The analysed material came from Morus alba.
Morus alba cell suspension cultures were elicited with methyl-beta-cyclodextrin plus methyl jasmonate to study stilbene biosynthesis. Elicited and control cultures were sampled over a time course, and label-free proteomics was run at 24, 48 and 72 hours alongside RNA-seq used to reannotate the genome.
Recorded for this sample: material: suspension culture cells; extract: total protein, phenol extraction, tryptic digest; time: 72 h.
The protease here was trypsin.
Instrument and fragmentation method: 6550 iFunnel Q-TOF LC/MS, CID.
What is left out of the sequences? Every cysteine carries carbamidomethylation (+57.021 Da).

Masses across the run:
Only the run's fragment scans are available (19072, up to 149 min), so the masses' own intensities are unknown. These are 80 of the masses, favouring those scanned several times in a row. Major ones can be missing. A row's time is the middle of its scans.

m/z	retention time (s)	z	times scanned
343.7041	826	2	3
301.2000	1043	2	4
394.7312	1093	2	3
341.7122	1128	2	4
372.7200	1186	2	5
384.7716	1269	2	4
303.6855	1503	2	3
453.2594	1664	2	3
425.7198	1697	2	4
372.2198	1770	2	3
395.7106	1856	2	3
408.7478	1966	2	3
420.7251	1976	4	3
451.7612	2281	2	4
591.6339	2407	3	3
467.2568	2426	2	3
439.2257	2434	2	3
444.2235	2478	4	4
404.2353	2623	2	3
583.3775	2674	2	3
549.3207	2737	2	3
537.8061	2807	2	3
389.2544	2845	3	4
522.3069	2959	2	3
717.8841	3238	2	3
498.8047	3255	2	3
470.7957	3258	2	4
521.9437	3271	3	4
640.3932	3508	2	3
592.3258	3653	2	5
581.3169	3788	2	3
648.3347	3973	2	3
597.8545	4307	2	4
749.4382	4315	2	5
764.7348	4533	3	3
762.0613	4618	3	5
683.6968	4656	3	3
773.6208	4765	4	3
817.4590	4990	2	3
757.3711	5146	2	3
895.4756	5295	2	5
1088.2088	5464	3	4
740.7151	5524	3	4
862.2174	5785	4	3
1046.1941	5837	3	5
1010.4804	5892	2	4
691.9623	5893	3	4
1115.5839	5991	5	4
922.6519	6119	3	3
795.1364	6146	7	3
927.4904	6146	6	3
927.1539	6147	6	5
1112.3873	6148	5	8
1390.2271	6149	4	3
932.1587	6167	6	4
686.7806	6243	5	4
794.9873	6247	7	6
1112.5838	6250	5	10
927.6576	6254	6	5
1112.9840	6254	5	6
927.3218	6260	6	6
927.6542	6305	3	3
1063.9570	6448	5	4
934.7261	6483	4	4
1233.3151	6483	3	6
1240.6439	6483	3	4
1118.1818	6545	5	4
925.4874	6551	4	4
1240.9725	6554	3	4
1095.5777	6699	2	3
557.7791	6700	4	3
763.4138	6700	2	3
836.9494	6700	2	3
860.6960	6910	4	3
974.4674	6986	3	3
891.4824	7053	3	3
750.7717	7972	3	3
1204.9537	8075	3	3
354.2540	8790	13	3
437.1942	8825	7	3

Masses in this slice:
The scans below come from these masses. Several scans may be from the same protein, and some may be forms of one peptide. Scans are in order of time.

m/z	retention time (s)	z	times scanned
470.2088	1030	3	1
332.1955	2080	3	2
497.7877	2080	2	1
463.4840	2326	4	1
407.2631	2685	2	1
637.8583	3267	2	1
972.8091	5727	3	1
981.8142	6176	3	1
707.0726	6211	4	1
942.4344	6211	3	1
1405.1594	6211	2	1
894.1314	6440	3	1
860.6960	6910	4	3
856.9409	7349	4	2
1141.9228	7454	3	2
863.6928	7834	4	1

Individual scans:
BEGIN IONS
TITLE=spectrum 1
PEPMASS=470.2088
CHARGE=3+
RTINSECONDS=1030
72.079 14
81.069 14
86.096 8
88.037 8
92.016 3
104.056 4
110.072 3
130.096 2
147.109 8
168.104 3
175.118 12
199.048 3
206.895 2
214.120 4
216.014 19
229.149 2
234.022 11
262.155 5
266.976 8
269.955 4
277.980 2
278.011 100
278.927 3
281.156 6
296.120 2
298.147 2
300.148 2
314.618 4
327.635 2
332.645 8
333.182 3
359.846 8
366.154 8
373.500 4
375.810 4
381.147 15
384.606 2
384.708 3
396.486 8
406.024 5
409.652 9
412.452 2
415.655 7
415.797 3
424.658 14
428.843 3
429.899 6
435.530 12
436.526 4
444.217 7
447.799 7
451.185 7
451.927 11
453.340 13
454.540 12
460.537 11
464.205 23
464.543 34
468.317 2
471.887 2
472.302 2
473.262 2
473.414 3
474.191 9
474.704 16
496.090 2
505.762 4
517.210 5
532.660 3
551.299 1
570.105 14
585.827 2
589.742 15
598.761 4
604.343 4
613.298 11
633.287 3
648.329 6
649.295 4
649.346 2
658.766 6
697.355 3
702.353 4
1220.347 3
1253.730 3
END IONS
Sequence: NVIHGSDSVESAR and a calcium ion in place of two protons (+37.947 Da), position not fixed by the fragments
Match probability: 0.90
Other candidates: none found
From: Nucleoside diphosphate kinase (L484_001634, W9SL33, Morus notabilis)
Assigned peaks: {"175.118": "y1 +R", "333.182": "y3 +SA", "281.156": "y5^2 +VE", "648.329": "y6 +S", "214.120": "b2 +NV", "381.147": "b7^2", "424.658": "b8^2 +S", "474.191": "b9^2 +V", "444.217": "y4-18", "589.742": "y11-17^2", "415.655": "b8-18^2", "464.205": "p-18^3", "464.543": "p-17^3", "72.079": "immonium V", "86.096": "immonium L/I", "110.072": "immonium H"}

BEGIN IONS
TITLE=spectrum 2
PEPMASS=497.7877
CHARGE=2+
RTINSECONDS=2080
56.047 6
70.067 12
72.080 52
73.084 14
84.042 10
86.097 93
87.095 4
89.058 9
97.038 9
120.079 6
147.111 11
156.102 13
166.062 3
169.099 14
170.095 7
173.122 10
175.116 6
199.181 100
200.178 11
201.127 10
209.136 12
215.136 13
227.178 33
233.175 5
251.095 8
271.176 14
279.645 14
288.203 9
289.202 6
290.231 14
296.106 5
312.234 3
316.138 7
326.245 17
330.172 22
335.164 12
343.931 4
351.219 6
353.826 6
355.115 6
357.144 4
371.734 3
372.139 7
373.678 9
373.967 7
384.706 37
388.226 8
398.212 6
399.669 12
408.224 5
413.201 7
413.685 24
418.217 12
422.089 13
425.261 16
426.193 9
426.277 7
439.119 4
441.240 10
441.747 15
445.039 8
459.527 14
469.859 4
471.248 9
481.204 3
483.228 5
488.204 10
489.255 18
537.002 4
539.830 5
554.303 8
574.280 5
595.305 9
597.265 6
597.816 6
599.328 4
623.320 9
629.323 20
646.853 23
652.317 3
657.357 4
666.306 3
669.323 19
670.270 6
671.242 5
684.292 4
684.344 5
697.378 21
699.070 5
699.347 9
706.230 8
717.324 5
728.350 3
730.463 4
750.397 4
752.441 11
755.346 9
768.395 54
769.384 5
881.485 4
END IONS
Sequence: LIVDEHLR
Match probability: 0.99
Other candidates: none found
From: Apoptosis-inducing factor-A-like protein (L484_012596, W9QTD4, Morus notabilis)
Assigned peaks: {"175.116": "y1 +R", "288.203": "y2 +L", "425.261": "y3 +H", "554.303": "y4 +E", "669.323": "y5 +D", "335.164": "y5^2", "768.395": "y6 +V", "384.706": "y6^2", "881.485": "y7 +I", "441.240": "y7^2", "227.178": "b2 +LI", "326.245": "b3 +V", "271.176": "y2-17", "652.317": "y5-17", "750.397": "y6-18", "199.181": "a2", "481.204": "internal VDEH", "72.080": "immonium V", "86.097": "immonium L/I"}

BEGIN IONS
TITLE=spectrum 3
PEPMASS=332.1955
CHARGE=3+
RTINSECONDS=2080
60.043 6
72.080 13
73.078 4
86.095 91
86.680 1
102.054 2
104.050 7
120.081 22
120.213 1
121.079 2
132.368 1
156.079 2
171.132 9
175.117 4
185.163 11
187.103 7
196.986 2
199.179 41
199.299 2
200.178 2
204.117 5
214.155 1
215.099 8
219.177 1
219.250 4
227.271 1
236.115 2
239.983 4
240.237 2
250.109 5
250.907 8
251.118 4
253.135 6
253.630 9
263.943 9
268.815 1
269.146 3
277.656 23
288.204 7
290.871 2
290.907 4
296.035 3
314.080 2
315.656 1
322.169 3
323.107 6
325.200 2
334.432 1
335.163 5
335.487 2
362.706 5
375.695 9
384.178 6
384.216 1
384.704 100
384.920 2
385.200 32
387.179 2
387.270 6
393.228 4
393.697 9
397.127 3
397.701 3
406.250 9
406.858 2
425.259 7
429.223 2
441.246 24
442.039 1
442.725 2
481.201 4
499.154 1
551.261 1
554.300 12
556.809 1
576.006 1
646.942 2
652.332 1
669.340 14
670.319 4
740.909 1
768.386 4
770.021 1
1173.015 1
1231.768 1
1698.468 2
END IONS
The same neutral mass as scan 2, at another charge and at about the same time. Recurring here: that scan's y1, y2, y3, y4, y5^2, y6, y6^2 and y7^2.
Sequence: LIVDEHLR
Match probability: 0.99
Other candidates: none found
From: Apoptosis-inducing factor-A-like protein (L484_012596, W9QTD4, Morus notabilis)
Assigned peaks: {"175.117": "y1 +R", "288.204": "y2 +L", "425.259": "y3 +H", "554.300": "y4 +E", "277.656": "y4^2", "669.340": "y5 +D", "335.163": "y5^2", "768.386": "y6 +V", "384.704": "y6^2", "441.246": "y7^2 +I", "269.146": "y4-17^2", "375.695": "y6-18^2", "199.179": "a2", "481.201": "internal VDEH", "72.080": "immonium V", "86.095": "immonium L/I", "102.054": "immonium E"}

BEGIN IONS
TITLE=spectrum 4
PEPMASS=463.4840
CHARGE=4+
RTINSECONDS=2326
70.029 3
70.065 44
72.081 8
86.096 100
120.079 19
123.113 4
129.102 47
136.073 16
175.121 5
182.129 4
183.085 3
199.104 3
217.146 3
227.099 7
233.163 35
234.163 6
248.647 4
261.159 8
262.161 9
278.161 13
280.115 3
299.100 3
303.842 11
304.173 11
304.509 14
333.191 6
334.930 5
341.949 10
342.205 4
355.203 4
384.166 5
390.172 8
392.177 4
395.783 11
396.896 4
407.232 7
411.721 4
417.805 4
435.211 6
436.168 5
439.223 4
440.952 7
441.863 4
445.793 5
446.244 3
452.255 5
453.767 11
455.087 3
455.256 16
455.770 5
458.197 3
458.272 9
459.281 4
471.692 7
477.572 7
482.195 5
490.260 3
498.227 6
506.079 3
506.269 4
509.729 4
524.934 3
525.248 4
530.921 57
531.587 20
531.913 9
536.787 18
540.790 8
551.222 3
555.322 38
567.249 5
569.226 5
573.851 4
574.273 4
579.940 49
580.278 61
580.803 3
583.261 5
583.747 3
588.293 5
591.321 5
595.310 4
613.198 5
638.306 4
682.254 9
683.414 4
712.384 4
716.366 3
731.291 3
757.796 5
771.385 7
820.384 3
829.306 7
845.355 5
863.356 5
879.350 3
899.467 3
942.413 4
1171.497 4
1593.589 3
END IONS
Sequence: LFCDKDYPEKPPSVR
Match probability: 0.99
Other candidates: none found
From: Ubiquitin-conjugating enzyme E2 variant 1C (L484_018853, W9S0B5, Morus notabilis)
Assigned peaks: {"175.121": "y1 +R", "458.272": "y4 +PSV", "555.322": "y5 +P", "278.161": "y5^2", "683.414": "y6 +K", "342.205": "y6^2", "455.256": "y8^2 +PE", "303.842": "y8^3", "536.787": "y9^2 +Y", "477.572": "y12^3 +DKD", "530.921": "y13^3 +C", "579.940": "y14^3 +F", "435.211": "y14^4", "261.159": "b2 +LF", "390.172": "b6^2", "942.413": "b7 +Y", "233.163": "a2", "227.099": "internal PE", "551.222": "internal FCDK", "70.065": "immonium P", "72.081": "immonium V", "86.096": "immonium L/I", "120.079": "immonium F", "136.073": "immonium Y", "580.278": "y14^3 13C"}

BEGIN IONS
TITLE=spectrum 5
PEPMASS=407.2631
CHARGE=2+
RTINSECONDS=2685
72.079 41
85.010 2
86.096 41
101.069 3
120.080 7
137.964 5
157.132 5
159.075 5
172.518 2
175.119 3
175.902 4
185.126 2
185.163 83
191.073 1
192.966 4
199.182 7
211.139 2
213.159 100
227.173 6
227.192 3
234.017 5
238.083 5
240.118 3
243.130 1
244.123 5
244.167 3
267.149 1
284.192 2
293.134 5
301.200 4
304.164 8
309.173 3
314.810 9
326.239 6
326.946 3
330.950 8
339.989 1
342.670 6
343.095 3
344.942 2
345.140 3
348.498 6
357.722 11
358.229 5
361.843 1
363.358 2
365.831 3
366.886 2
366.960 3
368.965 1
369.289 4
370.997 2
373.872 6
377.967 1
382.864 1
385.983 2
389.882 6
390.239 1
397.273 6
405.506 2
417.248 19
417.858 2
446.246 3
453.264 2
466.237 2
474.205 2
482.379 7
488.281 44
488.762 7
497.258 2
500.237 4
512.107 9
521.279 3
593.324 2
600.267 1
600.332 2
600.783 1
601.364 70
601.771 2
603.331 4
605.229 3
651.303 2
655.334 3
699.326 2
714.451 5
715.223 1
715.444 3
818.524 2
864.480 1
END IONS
Sequence: VLIAIER
Match probability: 0.95
Other candidates: none found
From: Band 7 domain-containing protein (L484_026416, W9QNV7, Morus notabilis)
Assigned peaks: {"175.119": "y1 +R", "304.164": "y2 +E", "417.248": "y3 +I", "488.281": "y4 +A", "601.364": "y5 +I", "714.451": "y6 +L", "357.722": "y6^2", "213.159": "b2 +VL", "326.239": "b3 +I", "397.273": "b4 +A", "185.163": "a2", "157.132": "internal IA-28", "185.126": "internal IA", "227.173": "internal LI", "72.079": "immonium V", "86.096": "immonium L/I"}

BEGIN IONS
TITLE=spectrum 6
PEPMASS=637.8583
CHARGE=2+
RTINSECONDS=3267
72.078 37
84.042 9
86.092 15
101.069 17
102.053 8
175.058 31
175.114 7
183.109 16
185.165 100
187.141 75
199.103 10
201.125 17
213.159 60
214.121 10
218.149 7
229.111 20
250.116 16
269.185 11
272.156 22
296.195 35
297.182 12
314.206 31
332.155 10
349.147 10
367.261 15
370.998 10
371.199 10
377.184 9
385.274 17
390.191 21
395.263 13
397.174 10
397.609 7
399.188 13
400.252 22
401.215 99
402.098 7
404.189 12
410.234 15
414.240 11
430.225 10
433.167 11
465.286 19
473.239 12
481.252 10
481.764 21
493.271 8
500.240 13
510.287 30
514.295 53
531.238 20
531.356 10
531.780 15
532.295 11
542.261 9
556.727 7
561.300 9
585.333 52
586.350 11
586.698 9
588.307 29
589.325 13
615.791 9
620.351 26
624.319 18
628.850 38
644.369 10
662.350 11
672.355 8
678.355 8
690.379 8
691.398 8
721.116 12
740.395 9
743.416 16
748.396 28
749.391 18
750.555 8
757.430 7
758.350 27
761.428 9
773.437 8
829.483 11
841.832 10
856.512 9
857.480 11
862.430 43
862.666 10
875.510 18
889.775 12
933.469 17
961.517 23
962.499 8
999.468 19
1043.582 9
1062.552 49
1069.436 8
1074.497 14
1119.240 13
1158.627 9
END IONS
Sequence: VLTVNYALPER
Match probability: 0.99
Other candidates: none found
From: Peptidyl-prolyl cis-trans isomerase E (L484_026449, W9RAJ7, Morus notabilis)
Assigned peaks: {"401.215": "y3 +PER", "514.295": "y4 +L", "585.333": "y5 +A", "748.396": "y6 +Y", "862.430": "y7 +N", "961.517": "y8 +V", "481.252": "y8^2", "1062.552": "y9 +T", "531.780": "y9^2", "213.159": "b2 +VL", "314.206": "b3 +T", "690.379": "b6 +VNY", "761.428": "b7 +A", "1158.627": "y10-17", "296.195": "b3-18", "395.263": "b4-18", "510.287": "b5-17", "743.416": "b7-18", "857.480": "b8-17", "185.165": "a2", "628.850": "p-18^2", "349.147": "internal NYA"}

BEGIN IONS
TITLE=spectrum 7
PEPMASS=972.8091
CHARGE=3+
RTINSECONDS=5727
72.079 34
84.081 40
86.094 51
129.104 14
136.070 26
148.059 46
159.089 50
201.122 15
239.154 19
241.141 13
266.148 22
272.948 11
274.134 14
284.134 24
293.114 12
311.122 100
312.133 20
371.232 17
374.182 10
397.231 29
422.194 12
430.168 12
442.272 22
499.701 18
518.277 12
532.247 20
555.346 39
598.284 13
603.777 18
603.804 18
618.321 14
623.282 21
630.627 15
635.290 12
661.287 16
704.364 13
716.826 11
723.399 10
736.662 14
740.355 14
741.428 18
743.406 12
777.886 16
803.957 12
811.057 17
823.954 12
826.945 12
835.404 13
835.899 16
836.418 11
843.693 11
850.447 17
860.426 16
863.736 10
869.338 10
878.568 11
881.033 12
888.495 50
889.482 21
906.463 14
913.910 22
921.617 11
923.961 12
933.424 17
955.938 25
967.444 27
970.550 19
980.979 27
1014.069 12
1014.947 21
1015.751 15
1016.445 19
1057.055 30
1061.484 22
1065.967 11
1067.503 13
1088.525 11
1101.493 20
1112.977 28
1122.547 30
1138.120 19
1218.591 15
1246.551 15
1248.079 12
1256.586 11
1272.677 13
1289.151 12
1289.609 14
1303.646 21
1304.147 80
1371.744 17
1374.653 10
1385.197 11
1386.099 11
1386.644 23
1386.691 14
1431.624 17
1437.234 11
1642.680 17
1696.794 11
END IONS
Sequence: KEIALWFPEGTVNWQ(deam)SNAHPWIYE
Match probability: 0.55
Other candidates: KEIALWFPEGTVNWQSN(deam)AHPWIYE, probability 0.30
From: Nucleoside diphosphate kinase (L484_001634, W9SL33, Morus notabilis)
Assigned peaks for the first candidate: {"148.059": "y1 +E", "311.122": "y2 +Y", "623.282": "y10^2", "1431.624": "y11 +W", "1014.947": "y17^2", "371.232": "b3 +KEI", "442.272": "b4 +A", "555.346": "b5 +L", "741.428": "b6 +W", "888.495": "b7 +F", "1272.677": "b11", "1371.744": "b12 +V", "836.418": "b14^2 +NW", "1303.646": "b22^2", "1385.197": "b23^2 +Y", "293.114": "y2-18", "518.277": "internal ALWF", "598.284": "internal PEGTVN", "72.079": "immonium V", "84.081": "immonium K-17", "86.094": "immonium L/I", "159.089": "immonium W"}

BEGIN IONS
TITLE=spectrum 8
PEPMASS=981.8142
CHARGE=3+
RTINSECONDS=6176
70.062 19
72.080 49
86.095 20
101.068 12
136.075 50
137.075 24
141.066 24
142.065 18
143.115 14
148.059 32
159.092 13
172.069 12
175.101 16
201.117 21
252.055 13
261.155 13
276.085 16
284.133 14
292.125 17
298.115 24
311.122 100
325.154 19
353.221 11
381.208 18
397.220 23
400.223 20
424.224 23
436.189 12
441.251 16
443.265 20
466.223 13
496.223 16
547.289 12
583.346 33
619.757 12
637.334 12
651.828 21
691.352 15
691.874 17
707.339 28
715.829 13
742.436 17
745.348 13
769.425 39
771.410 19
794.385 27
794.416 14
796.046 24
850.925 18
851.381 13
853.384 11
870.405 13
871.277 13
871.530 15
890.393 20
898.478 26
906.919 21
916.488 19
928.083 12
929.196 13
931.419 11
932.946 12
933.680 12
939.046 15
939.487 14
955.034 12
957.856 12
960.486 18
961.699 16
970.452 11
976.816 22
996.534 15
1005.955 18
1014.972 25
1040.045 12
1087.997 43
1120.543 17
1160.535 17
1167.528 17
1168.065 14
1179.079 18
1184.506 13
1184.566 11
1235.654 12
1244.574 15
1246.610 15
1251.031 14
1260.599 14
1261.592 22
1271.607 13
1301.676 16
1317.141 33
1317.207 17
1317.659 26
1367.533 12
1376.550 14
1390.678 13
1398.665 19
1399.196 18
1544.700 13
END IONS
Sequence: (fo)-KEIALWFPEGTVNWQSNAHPWIYE
Match probability: 0.25
Other candidates: none found
From: Nucleoside diphosphate kinase (L484_001634, W9SL33, Morus notabilis), if the peptide is right
Assigned peaks: {"148.059": "y1 +E", "311.122": "y2 +Y", "707.339": "y5 +PWI", "1244.574": "y10", "715.829": "y11^2 +W", "1544.700": "y12 +N", "1087.997": "y18^2", "583.346": "b5", "769.425": "b6 +W", "916.488": "b7 +F", "1260.599": "b21^2", "1317.141": "b22^2 +I", "1398.665": "b23^2 +Y", "1005.955": "y17-17^2", "381.208": "b3-18", "898.478": "b7-18", "996.534": "b8-17", "691.352": "b12-18^2", "397.220": "internal PWI", "70.062": "immonium P", "72.080": "immonium V", "86.095": "immonium L/I", "136.075": "immonium Y", "159.092": "immonium W"}

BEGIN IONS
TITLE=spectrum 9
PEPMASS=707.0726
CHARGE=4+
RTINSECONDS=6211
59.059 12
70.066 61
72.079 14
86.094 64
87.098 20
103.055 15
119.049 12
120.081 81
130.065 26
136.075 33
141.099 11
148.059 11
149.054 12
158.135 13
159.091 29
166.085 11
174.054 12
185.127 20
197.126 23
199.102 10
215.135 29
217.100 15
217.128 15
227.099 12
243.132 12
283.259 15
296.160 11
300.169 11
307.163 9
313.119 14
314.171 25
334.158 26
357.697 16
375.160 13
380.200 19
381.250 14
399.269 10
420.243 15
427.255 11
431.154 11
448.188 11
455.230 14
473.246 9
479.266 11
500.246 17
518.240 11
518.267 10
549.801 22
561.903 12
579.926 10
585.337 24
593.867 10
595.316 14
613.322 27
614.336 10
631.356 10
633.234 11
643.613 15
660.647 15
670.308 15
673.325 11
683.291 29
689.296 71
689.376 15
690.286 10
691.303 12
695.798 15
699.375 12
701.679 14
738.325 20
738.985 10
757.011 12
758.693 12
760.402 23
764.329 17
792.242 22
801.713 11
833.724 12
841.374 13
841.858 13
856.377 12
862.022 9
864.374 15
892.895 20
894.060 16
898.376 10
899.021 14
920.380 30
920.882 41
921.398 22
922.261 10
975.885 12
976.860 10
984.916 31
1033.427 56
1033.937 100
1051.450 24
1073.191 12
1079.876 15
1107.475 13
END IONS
Sequence: EIALWFPEGTVNWQSNAHPWIYE with a calcium ion in place of two protons (+37.947 Da) (unlocalised)
Match probability: 0.40
Other candidates: none found
From: Nucleoside diphosphate kinase (L484_001634, W9SL33, Morus notabilis), if the peptide is right
Assigned peaks: {"841.374": "y13^2", "920.380": "y15^2 +GT", "984.916": "y16^2 +E", "1033.427": "y17^2 +P", "243.132": "b2 +EI", "314.171": "b3 +A", "427.255": "b4 +L", "760.402": "b6 +WF", "296.160": "b3-18", "595.316": "b5-18", "215.135": "a2", "70.066": "immonium P", "72.079": "immonium V", "86.094": "immonium L/I", "120.081": "immonium F", "136.075": "immonium Y", "159.091": "immonium W", "920.882": "y15^2 13C", "1033.937": "y17^2 13C"}

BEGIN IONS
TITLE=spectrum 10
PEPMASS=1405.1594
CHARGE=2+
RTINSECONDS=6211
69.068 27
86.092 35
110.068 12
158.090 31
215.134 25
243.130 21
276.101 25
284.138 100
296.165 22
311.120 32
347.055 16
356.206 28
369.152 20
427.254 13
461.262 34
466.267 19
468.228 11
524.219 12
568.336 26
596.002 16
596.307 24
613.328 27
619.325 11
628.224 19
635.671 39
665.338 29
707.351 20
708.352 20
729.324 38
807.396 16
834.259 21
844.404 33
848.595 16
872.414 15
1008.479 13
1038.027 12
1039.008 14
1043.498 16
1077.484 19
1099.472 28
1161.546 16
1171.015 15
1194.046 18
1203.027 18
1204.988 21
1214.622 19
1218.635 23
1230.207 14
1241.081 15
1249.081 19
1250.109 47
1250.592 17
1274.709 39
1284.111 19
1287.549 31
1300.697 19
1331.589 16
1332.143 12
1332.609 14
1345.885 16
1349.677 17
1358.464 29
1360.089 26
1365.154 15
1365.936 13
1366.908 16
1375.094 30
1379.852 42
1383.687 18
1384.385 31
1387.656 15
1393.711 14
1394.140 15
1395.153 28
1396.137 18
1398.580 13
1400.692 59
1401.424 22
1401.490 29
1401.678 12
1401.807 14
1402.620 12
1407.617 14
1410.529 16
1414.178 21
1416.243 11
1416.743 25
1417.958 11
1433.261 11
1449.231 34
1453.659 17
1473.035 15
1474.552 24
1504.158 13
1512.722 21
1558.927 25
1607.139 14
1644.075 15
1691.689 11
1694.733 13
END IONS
Sequence: EIALWFPEGTVNWQSNAHPWIYE, carrying a sodium ion in place of a proton (+21.982 Da) at an undetermined site
Match probability: 0.25
Other candidates: none found
From: Nucleoside diphosphate kinase (L484_001634, W9SL33, Morus notabilis), if the peptide is right
Assigned peaks: {"311.120": "y2 +YE", "707.351": "y5 +PWI", "844.404": "y6 +H", "1284.111": "y21^2", "243.130": "b2 +EI", "427.254": "b4 +AL", "613.328": "b5 +W", "1008.479": "b8 +FPE(na)", "1250.109": "b21^2", "1099.472": "y9-17", "1332.143": "y22-17^2", "296.165": "b3-18", "1241.081": "b21-18^2", "1396.137": "p-18^2"}

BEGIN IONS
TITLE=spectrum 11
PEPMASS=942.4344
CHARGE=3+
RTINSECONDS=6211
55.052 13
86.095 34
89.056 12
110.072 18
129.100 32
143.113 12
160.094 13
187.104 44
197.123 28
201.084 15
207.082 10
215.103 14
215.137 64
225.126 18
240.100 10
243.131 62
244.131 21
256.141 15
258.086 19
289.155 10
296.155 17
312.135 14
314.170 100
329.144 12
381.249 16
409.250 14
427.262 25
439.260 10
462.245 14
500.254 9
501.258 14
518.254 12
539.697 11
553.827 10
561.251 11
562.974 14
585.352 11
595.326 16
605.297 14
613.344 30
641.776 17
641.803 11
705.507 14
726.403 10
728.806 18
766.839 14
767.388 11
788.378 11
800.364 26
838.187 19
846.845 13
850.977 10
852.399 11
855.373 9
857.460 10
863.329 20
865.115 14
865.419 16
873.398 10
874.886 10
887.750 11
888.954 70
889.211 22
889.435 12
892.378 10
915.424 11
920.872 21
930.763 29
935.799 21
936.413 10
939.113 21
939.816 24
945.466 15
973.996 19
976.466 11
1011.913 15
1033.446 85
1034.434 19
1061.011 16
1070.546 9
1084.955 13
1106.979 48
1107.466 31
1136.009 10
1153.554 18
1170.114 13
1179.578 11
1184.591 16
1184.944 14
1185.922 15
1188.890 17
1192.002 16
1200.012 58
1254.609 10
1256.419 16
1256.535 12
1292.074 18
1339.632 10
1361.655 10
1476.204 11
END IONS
Sequence: EIALWFPEGTVNWQSNAHPWIYE + a potassium ion in place of a proton (+37.956 Da) (site open)
Match probability: 0.40
Other candidates: none found
From: Nucleoside diphosphate kinase (L484_001634, W9SL33, Morus notabilis), if the peptide is right
Assigned peaks: {"915.424": "y7", "1033.446": "y17^2", "1106.979": "y18^2 +F", "1200.012": "y19^2 +W", "1256.535": "y20^2 +L", "1292.074": "y21^2 +A", "243.131": "b2 +EI", "314.170": "b3 +A", "427.262": "b4 +L", "613.344": "b5 +W", "857.460": "b7 +FP", "1339.632": "b22^2", "225.126": "b2-18", "409.250": "b4-18", "595.326": "b5-18", "215.137": "a2", "936.413": "p-18^3", "86.095": "immonium L/I", "110.072": "immonium H"}

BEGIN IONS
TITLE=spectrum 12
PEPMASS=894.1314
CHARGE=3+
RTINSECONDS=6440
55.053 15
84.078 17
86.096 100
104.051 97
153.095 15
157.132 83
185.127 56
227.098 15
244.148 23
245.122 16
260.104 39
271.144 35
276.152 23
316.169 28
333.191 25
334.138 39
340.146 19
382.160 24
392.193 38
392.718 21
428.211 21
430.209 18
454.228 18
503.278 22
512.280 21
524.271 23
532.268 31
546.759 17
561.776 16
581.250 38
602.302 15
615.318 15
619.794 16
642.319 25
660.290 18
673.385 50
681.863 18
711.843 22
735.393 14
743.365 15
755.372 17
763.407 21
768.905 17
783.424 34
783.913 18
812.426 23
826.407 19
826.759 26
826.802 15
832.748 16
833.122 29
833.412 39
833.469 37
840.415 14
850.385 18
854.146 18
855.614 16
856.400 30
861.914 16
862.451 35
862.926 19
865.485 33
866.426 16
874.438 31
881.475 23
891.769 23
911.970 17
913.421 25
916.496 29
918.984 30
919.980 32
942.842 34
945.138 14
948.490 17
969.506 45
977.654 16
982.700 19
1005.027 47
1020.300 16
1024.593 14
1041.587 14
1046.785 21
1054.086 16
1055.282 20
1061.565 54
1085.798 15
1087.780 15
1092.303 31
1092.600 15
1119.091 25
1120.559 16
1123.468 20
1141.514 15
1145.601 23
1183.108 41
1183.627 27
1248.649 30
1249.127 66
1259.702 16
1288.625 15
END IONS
Sequence: no reliable match

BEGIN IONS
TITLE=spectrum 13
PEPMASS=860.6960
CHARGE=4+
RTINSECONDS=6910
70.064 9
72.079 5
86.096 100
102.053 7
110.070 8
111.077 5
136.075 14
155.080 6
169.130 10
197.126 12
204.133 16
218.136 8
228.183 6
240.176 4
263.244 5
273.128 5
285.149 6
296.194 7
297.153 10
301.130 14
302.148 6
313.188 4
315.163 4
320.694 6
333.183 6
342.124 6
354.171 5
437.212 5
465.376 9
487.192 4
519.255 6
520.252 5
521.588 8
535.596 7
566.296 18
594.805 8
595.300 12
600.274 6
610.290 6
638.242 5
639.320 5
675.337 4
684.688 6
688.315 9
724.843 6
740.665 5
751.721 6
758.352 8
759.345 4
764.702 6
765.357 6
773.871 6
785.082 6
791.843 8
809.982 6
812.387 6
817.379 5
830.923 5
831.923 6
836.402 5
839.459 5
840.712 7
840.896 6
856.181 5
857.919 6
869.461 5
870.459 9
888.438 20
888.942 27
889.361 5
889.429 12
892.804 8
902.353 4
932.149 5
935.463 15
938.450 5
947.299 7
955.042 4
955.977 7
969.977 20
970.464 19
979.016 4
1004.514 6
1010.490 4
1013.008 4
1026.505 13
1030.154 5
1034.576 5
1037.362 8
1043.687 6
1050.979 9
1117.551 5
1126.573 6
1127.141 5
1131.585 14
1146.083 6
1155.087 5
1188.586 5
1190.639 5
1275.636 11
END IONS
Sequence: HYADLSAKPFFNGLVDYIISGPVVAM(ox)VWEGK
Match probability: 0.99
Other candidates: none found
From: Nucleoside diphosphate kinase (L484_001634, W9SL33, Morus notabilis)
Assigned peaks: {"204.133": "y2 +GK", "333.183": "y3 +E", "519.255": "y4 +W", "765.357": "y6 +M(ox)V", "836.402": "y7 +A", "935.463": "y8 +V", "1131.585": "y10 +PV", "566.296": "y10^2", "1188.586": "y11 +G", "594.805": "y11^2", "1275.636": "y12 +S", "301.130": "b2 +HY", "487.192": "b4 +AD", "600.274": "b5 +L", "758.352": "b7 +SA", "639.320": "b11^2", "724.843": "b13^2 +NG", "830.923": "b15^2 +LV", "888.438": "b16^2 +D", "969.977": "b17^2 +Y", "1026.505": "b18^2 +I", "684.688": "b18^3", "1126.573": "b20^2 +IS", "1155.087": "b21^2 +G", "315.163": "y3-18", "1117.551": "b20-18^2", "1146.083": "b21-18^2", "856.181": "p-18^4", "155.080": "internal GP", "197.126": "internal PV", "296.194": "internal PVV", "70.064": "immonium P", "72.079": "immonium V", "86.096": "immonium L/I", "110.070": "immonium H", "136.075": "immonium Y", "888.942": "b16^2 13C"}

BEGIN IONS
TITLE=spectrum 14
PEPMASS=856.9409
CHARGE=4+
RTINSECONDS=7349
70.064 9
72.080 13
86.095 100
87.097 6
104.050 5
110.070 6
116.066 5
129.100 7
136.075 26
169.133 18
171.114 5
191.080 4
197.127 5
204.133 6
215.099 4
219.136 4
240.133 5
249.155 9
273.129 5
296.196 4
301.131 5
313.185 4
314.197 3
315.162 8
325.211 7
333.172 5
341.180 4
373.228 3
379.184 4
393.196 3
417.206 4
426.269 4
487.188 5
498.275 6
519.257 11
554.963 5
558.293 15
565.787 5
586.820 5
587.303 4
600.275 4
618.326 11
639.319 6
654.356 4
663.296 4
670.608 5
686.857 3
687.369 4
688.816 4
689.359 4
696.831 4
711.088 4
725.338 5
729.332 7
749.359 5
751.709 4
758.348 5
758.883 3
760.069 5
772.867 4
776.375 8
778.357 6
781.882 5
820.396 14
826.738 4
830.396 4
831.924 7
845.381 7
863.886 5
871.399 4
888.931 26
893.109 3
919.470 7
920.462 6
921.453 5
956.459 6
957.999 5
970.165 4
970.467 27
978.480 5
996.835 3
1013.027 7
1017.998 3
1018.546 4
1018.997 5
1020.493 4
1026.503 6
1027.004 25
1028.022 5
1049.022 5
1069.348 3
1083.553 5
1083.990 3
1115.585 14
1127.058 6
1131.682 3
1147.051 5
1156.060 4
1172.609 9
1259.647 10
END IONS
Relative to scan 13, this peptide measures about 15.02 Da lighter. Shared peaks include scan 13's b2, b4, b5, b7, b11^2, y2 and y4.
Sequence: HYADLSAKPFFN(deam)GLVDYIISGPVVAMVWEGK
Match probability: 0.98
Other candidates: none found
From: Nucleoside diphosphate kinase (L484_001634, W9SL33, Morus notabilis)
Assigned peaks: {"204.133": "y2 +GK", "333.172": "y3 +E", "519.257": "y4 +W", "618.326": "y5 +V", "749.359": "y6 +M", "820.396": "y7 +A", "919.470": "y8 +V", "1018.546": "y9 +V", "1115.585": "y10 +P", "558.293": "y10^2", "1172.609": "y11 +G", "586.820": "y11^2", "1259.647": "y12 +S", "686.857": "y13^2 +I", "301.131": "b2 +HY", "487.188": "b4 +AD", "600.275": "b5 +L", "758.348": "b7 +SA", "565.787": "b10^2 +KPF", "639.319": "b11^2 +F", "696.831": "b12^2 +N(deam)", "725.338": "b13^2 +G", "781.882": "b14^2 +L", "888.931": "b16^2 +VD", "970.467": "b17^2 +Y", "1027.004": "b18^2 +I", "1083.553": "b19^2 +I", "1127.058": "b20^2 +S", "751.709": "b20^3", "129.100": "y1-18", "315.162": "y3-18", "772.867": "b14-18^2", "1017.998": "b18-18^2", "1147.051": "b21-17^2", "169.133": "internal PV-28", "197.127": "internal PV", "296.196": "internal PVV", "341.180": "internal SGPV", "498.275": "internal PVVAM", "70.064": "immonium P", "72.080": "immonium V", "86.095": "immonium L/I", "104.050": "immonium M", "110.070": "immonium H", "136.075": "immonium Y"}

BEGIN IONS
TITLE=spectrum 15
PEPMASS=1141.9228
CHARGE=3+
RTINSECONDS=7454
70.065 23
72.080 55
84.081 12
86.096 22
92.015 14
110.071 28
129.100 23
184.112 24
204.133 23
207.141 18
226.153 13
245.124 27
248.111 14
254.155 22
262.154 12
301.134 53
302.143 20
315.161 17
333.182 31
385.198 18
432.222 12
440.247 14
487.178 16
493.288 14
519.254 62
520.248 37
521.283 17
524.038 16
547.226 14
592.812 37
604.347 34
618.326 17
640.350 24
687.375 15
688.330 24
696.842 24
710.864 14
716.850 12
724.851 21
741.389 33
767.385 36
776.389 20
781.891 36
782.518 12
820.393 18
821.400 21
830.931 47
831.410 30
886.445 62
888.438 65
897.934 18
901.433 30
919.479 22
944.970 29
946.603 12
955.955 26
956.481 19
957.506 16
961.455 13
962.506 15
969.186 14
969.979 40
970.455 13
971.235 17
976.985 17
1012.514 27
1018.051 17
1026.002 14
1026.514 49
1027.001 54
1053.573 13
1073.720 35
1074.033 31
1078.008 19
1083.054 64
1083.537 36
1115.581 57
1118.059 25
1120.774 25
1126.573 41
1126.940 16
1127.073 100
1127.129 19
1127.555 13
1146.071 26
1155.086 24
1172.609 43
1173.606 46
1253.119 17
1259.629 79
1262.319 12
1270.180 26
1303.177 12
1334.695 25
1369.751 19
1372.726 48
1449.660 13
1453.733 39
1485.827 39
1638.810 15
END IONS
Compared with scan 14, the neutral mass is about 0.99 Da lighter. The peaks in common include that scan's y2, y4, y5, y7, y8, y10, y11 and y12. Shifted by that mass, divided by the ion's charge: scan 14's b13^2 to 724.851, b16^2 to 888.438, b17^2 to 969.979, b18^2 to 1026.514, b19^2 to 1083.054.
Sequence: HYADLSAKPFFNGLVDYIISGPVVAMVWEGK
Match probability: 0.99
Other candidates: none found
From: Nucleoside diphosphate kinase (L484_001634, W9SL33, Morus notabilis)
Assigned peaks: {"204.133": "y2 +GK", "333.182": "y3 +E", "519.254": "y4 +W", "618.326": "y5 +V", "820.393": "y7 +AM", "919.479": "y8 +V", "1115.581": "y10 +PV", "1172.609": "y11 +G", "1259.629": "y12 +S", "1372.726": "y13 +I", "1485.827": "y14 +I", "301.134": "b2 +HY", "886.445": "b8", "724.851": "b13^2", "830.931": "b15^2 +LV", "888.438": "b16^2 +D", "969.979": "b17^2 +Y", "1026.514": "b18^2 +I", "1083.054": "b19^2 +I", "1126.573": "b20^2 +S", "1155.086": "b21^2 +G", "1253.119": "b23^2 +PV", "315.161": "y3-18", "961.455": "b17-17^2", "1074.033": "b19-18^2", "1118.059": "b20-17^2", "1146.071": "b21-18^2", "226.153": "internal KP", "432.222": "internal FNGL", "70.065": "immonium P", "72.080": "immonium V", "84.081": "immonium K-17", "86.096": "immonium L/I", "110.071": "immonium H", "1127.073": "b20^2 13C", "1173.606": "y11 13C"}

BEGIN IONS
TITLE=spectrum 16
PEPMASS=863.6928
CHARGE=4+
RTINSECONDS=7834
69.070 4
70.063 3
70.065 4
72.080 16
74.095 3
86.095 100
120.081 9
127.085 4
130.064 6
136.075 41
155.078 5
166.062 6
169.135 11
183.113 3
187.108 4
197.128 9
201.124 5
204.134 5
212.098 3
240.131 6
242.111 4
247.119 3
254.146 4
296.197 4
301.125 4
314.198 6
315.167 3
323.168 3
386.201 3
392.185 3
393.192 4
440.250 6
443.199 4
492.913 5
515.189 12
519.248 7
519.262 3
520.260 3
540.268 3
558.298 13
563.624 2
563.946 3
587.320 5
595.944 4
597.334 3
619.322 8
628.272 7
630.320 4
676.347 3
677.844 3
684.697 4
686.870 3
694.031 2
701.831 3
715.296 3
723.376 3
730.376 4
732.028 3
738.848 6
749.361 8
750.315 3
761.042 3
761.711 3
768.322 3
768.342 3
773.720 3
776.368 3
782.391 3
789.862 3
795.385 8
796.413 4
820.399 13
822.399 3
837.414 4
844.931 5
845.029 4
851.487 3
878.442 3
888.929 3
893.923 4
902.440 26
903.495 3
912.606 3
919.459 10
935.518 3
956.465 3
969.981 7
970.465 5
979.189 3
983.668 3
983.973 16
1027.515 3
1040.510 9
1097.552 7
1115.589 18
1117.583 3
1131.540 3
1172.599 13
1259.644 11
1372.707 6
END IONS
Relative to scan 15, the neutral mass is about 28.00 Da heavier. The peaks in common include that scan's y2, y4, y7, y8, y10, y11, y12 and y13. Moved by the same mass, divided by the ion's charge: scan 15's b13^2 to 738.848, b15^2 to 844.931, b16^2 to 902.440, b17^2 to 983.973, b18^2 to 1040.510.
Sequence: (fo)-HYADLSAKPFFNGLVDYIISGPVVAMVWEGK
Match probability: 0.80
Other candidates: none found
From: Nucleoside diphosphate kinase (L484_001634, W9SL33, Morus notabilis), if the peptide is right
Assigned peaks: {"204.134": "y2 +GK", "519.262": "y4 +WE", "749.361": "y6 +MV", "820.399": "y7 +A", "919.459": "y8 +V", "1115.589": "y10 +PV", "558.298": "y10^2", "1172.599": "y11 +G", "1259.644": "y12 +S", "630.320": "y12^2", "1372.707": "y13 +I", "686.870": "y13^2", "166.062": "b1 +(fo)-H", "515.189": "b4 +YAD", "628.272": "b5 +L", "715.296": "b6 +S", "738.848": "b13^2", "795.385": "b14^2 +L", "844.931": "b15^2 +V", "563.624": "b15^3", "902.440": "b16^2 +D", "983.973": "b17^2 +Y", "1040.510": "b18^2 +I", "187.108": "y2-17", "315.167": "y3-18", "768.322": "b7-18", "701.831": "b12-17^2", "893.923": "b16-17^2", "301.125": "a2", "169.135": "internal PV-28", "183.113": "internal LS-18", "197.128": "internal PV", "201.124": "internal LS", "242.111": "internal SGP", "296.197": "internal PVV", "676.347": "internal PFFNGL", "70.065": "immonium P", "72.080": "immonium V", "86.095": "immonium L/I", "120.081": "immonium F", "136.075": "immonium Y"}

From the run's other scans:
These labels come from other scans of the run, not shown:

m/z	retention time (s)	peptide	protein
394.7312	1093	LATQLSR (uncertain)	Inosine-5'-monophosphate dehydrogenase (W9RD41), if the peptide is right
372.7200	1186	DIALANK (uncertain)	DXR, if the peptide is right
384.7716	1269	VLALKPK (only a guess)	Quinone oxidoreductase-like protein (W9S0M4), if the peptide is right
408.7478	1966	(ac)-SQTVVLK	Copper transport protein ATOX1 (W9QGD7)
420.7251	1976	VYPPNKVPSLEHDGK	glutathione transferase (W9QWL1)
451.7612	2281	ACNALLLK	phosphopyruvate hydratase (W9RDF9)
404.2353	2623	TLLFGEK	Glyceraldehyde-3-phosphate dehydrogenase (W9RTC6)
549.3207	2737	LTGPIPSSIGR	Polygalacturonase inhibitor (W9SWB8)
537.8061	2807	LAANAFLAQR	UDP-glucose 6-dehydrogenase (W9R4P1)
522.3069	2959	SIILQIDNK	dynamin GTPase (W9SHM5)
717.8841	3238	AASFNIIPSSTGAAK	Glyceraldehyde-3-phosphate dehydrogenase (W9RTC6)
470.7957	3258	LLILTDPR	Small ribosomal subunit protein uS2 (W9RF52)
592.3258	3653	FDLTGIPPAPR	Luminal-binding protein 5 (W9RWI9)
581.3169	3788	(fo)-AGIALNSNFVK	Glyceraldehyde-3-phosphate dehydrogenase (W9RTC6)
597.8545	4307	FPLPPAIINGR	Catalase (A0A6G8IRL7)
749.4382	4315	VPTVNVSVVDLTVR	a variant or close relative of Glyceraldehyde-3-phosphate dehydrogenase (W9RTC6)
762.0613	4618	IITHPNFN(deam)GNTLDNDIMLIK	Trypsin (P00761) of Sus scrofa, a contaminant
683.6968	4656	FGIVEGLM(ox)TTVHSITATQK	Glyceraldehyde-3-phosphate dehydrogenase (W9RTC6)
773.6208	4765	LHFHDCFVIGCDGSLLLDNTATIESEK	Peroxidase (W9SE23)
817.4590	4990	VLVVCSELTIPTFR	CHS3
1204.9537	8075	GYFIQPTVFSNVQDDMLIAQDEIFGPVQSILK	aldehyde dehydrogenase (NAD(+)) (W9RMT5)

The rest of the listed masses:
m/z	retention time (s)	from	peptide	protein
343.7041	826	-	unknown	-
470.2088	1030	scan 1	NVIHGSDSVESAR and a calcium ion in place of two protons (+37.947 Da), position not fixed by the fragments	Nucleoside diphosphate kinase (W9SL33)
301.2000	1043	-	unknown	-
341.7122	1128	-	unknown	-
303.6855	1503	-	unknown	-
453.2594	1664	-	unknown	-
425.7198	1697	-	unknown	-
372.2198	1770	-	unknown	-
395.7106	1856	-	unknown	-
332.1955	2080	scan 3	LIVDEHLR	Apoptosis-inducing factor-A-like protein (W9QTD4)
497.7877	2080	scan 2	LIVDEHLR	Apoptosis-inducing factor-A-like protein (W9QTD4)
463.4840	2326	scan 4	LFCDKDYPEKPPSVR	Ubiquitin-conjugating enzyme E2 variant 1C (W9S0B5)
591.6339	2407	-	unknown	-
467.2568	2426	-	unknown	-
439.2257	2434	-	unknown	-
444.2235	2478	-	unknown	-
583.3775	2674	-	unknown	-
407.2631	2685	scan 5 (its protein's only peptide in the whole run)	VLIAIER	Band 7 domain-containing protein (W9QNV7) (rests on one peptide)
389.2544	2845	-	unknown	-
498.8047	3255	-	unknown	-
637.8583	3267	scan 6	VLTVNYALPER	Peptidyl-prolyl cis-trans isomerase E (W9RAJ7)
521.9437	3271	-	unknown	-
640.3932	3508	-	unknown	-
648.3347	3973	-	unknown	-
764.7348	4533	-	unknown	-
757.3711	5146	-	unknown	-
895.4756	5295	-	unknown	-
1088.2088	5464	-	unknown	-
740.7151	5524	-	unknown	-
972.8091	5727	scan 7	KEIALWFPEGTVNWQ(deam)SNAHPWIYE (site uncertain)	Nucleoside diphosphate kinase (W9SL33)
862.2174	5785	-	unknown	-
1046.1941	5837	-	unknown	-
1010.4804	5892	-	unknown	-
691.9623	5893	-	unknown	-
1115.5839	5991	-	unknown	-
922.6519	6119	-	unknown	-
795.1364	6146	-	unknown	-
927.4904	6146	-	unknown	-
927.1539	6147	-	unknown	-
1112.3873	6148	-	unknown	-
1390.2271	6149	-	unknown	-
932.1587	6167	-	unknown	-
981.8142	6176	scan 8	(fo)-KEIALWFPEGTVNWQSNAHPWIYE (only a guess)	Nucleoside diphosphate kinase (W9SL33), if the peptide is right
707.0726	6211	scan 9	EIALWFPEGTVNWQSNAHPWIYE and a calcium ion in place of two protons (+37.947 Da), position not fixed by the fragments (only a guess)	Nucleoside diphosphate kinase (W9SL33), if the peptide is right
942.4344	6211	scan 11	EIALWFPEGTVNWQSNAHPWIYE with a potassium ion in place of a proton (+37.956 Da); the site is not settled (only a guess)	Nucleoside diphosphate kinase (W9SL33), if the peptide is right
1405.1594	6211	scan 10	EIALWFPEGTVNWQSNAHPWIYE plus a sodium ion in place of a proton (+21.982 Da), site not determined (only a guess)	Nucleoside diphosphate kinase (W9SL33), if the peptide is right
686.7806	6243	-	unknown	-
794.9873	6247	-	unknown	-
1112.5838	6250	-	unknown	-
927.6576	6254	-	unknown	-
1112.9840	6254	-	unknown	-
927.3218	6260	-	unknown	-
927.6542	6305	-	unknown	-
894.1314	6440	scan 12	unknown	-
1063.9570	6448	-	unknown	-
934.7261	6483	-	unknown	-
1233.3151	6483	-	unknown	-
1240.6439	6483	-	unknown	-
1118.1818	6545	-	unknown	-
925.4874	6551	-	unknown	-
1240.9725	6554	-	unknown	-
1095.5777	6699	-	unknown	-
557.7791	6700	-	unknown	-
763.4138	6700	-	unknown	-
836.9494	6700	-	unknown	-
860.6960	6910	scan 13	HYADLSAKPFFNGLVDYIISGPVVAM(ox)VWEGK	Nucleoside diphosphate kinase (W9SL33)
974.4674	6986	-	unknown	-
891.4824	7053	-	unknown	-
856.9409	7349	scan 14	HYADLSAKPFFN(deam)GLVDYIISGPVVAMVWEGK	Nucleoside diphosphate kinase (W9SL33)
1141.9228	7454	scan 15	HYADLSAKPFFNGLVDYIISGPVVAMVWEGK	Nucleoside diphosphate kinase (W9SL33)
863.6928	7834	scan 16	(fo)-HYADLSAKPFFNGLVDYIISGPVVAMVWEGK (uncertain)	Nucleoside diphosphate kinase (W9SL33), if the peptide is right
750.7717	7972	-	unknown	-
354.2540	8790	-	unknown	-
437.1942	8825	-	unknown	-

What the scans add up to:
- Scans 1, 7, 13, 14 and 15: 3 peptides of Nucleoside diphosphate kinase (L484_001634, W9SL33, Morus notabilis). These scans cover residues 48-78 and 112-148 of its 148 residues. Scans 8, 9, 10, 11 and 16 may belong here too.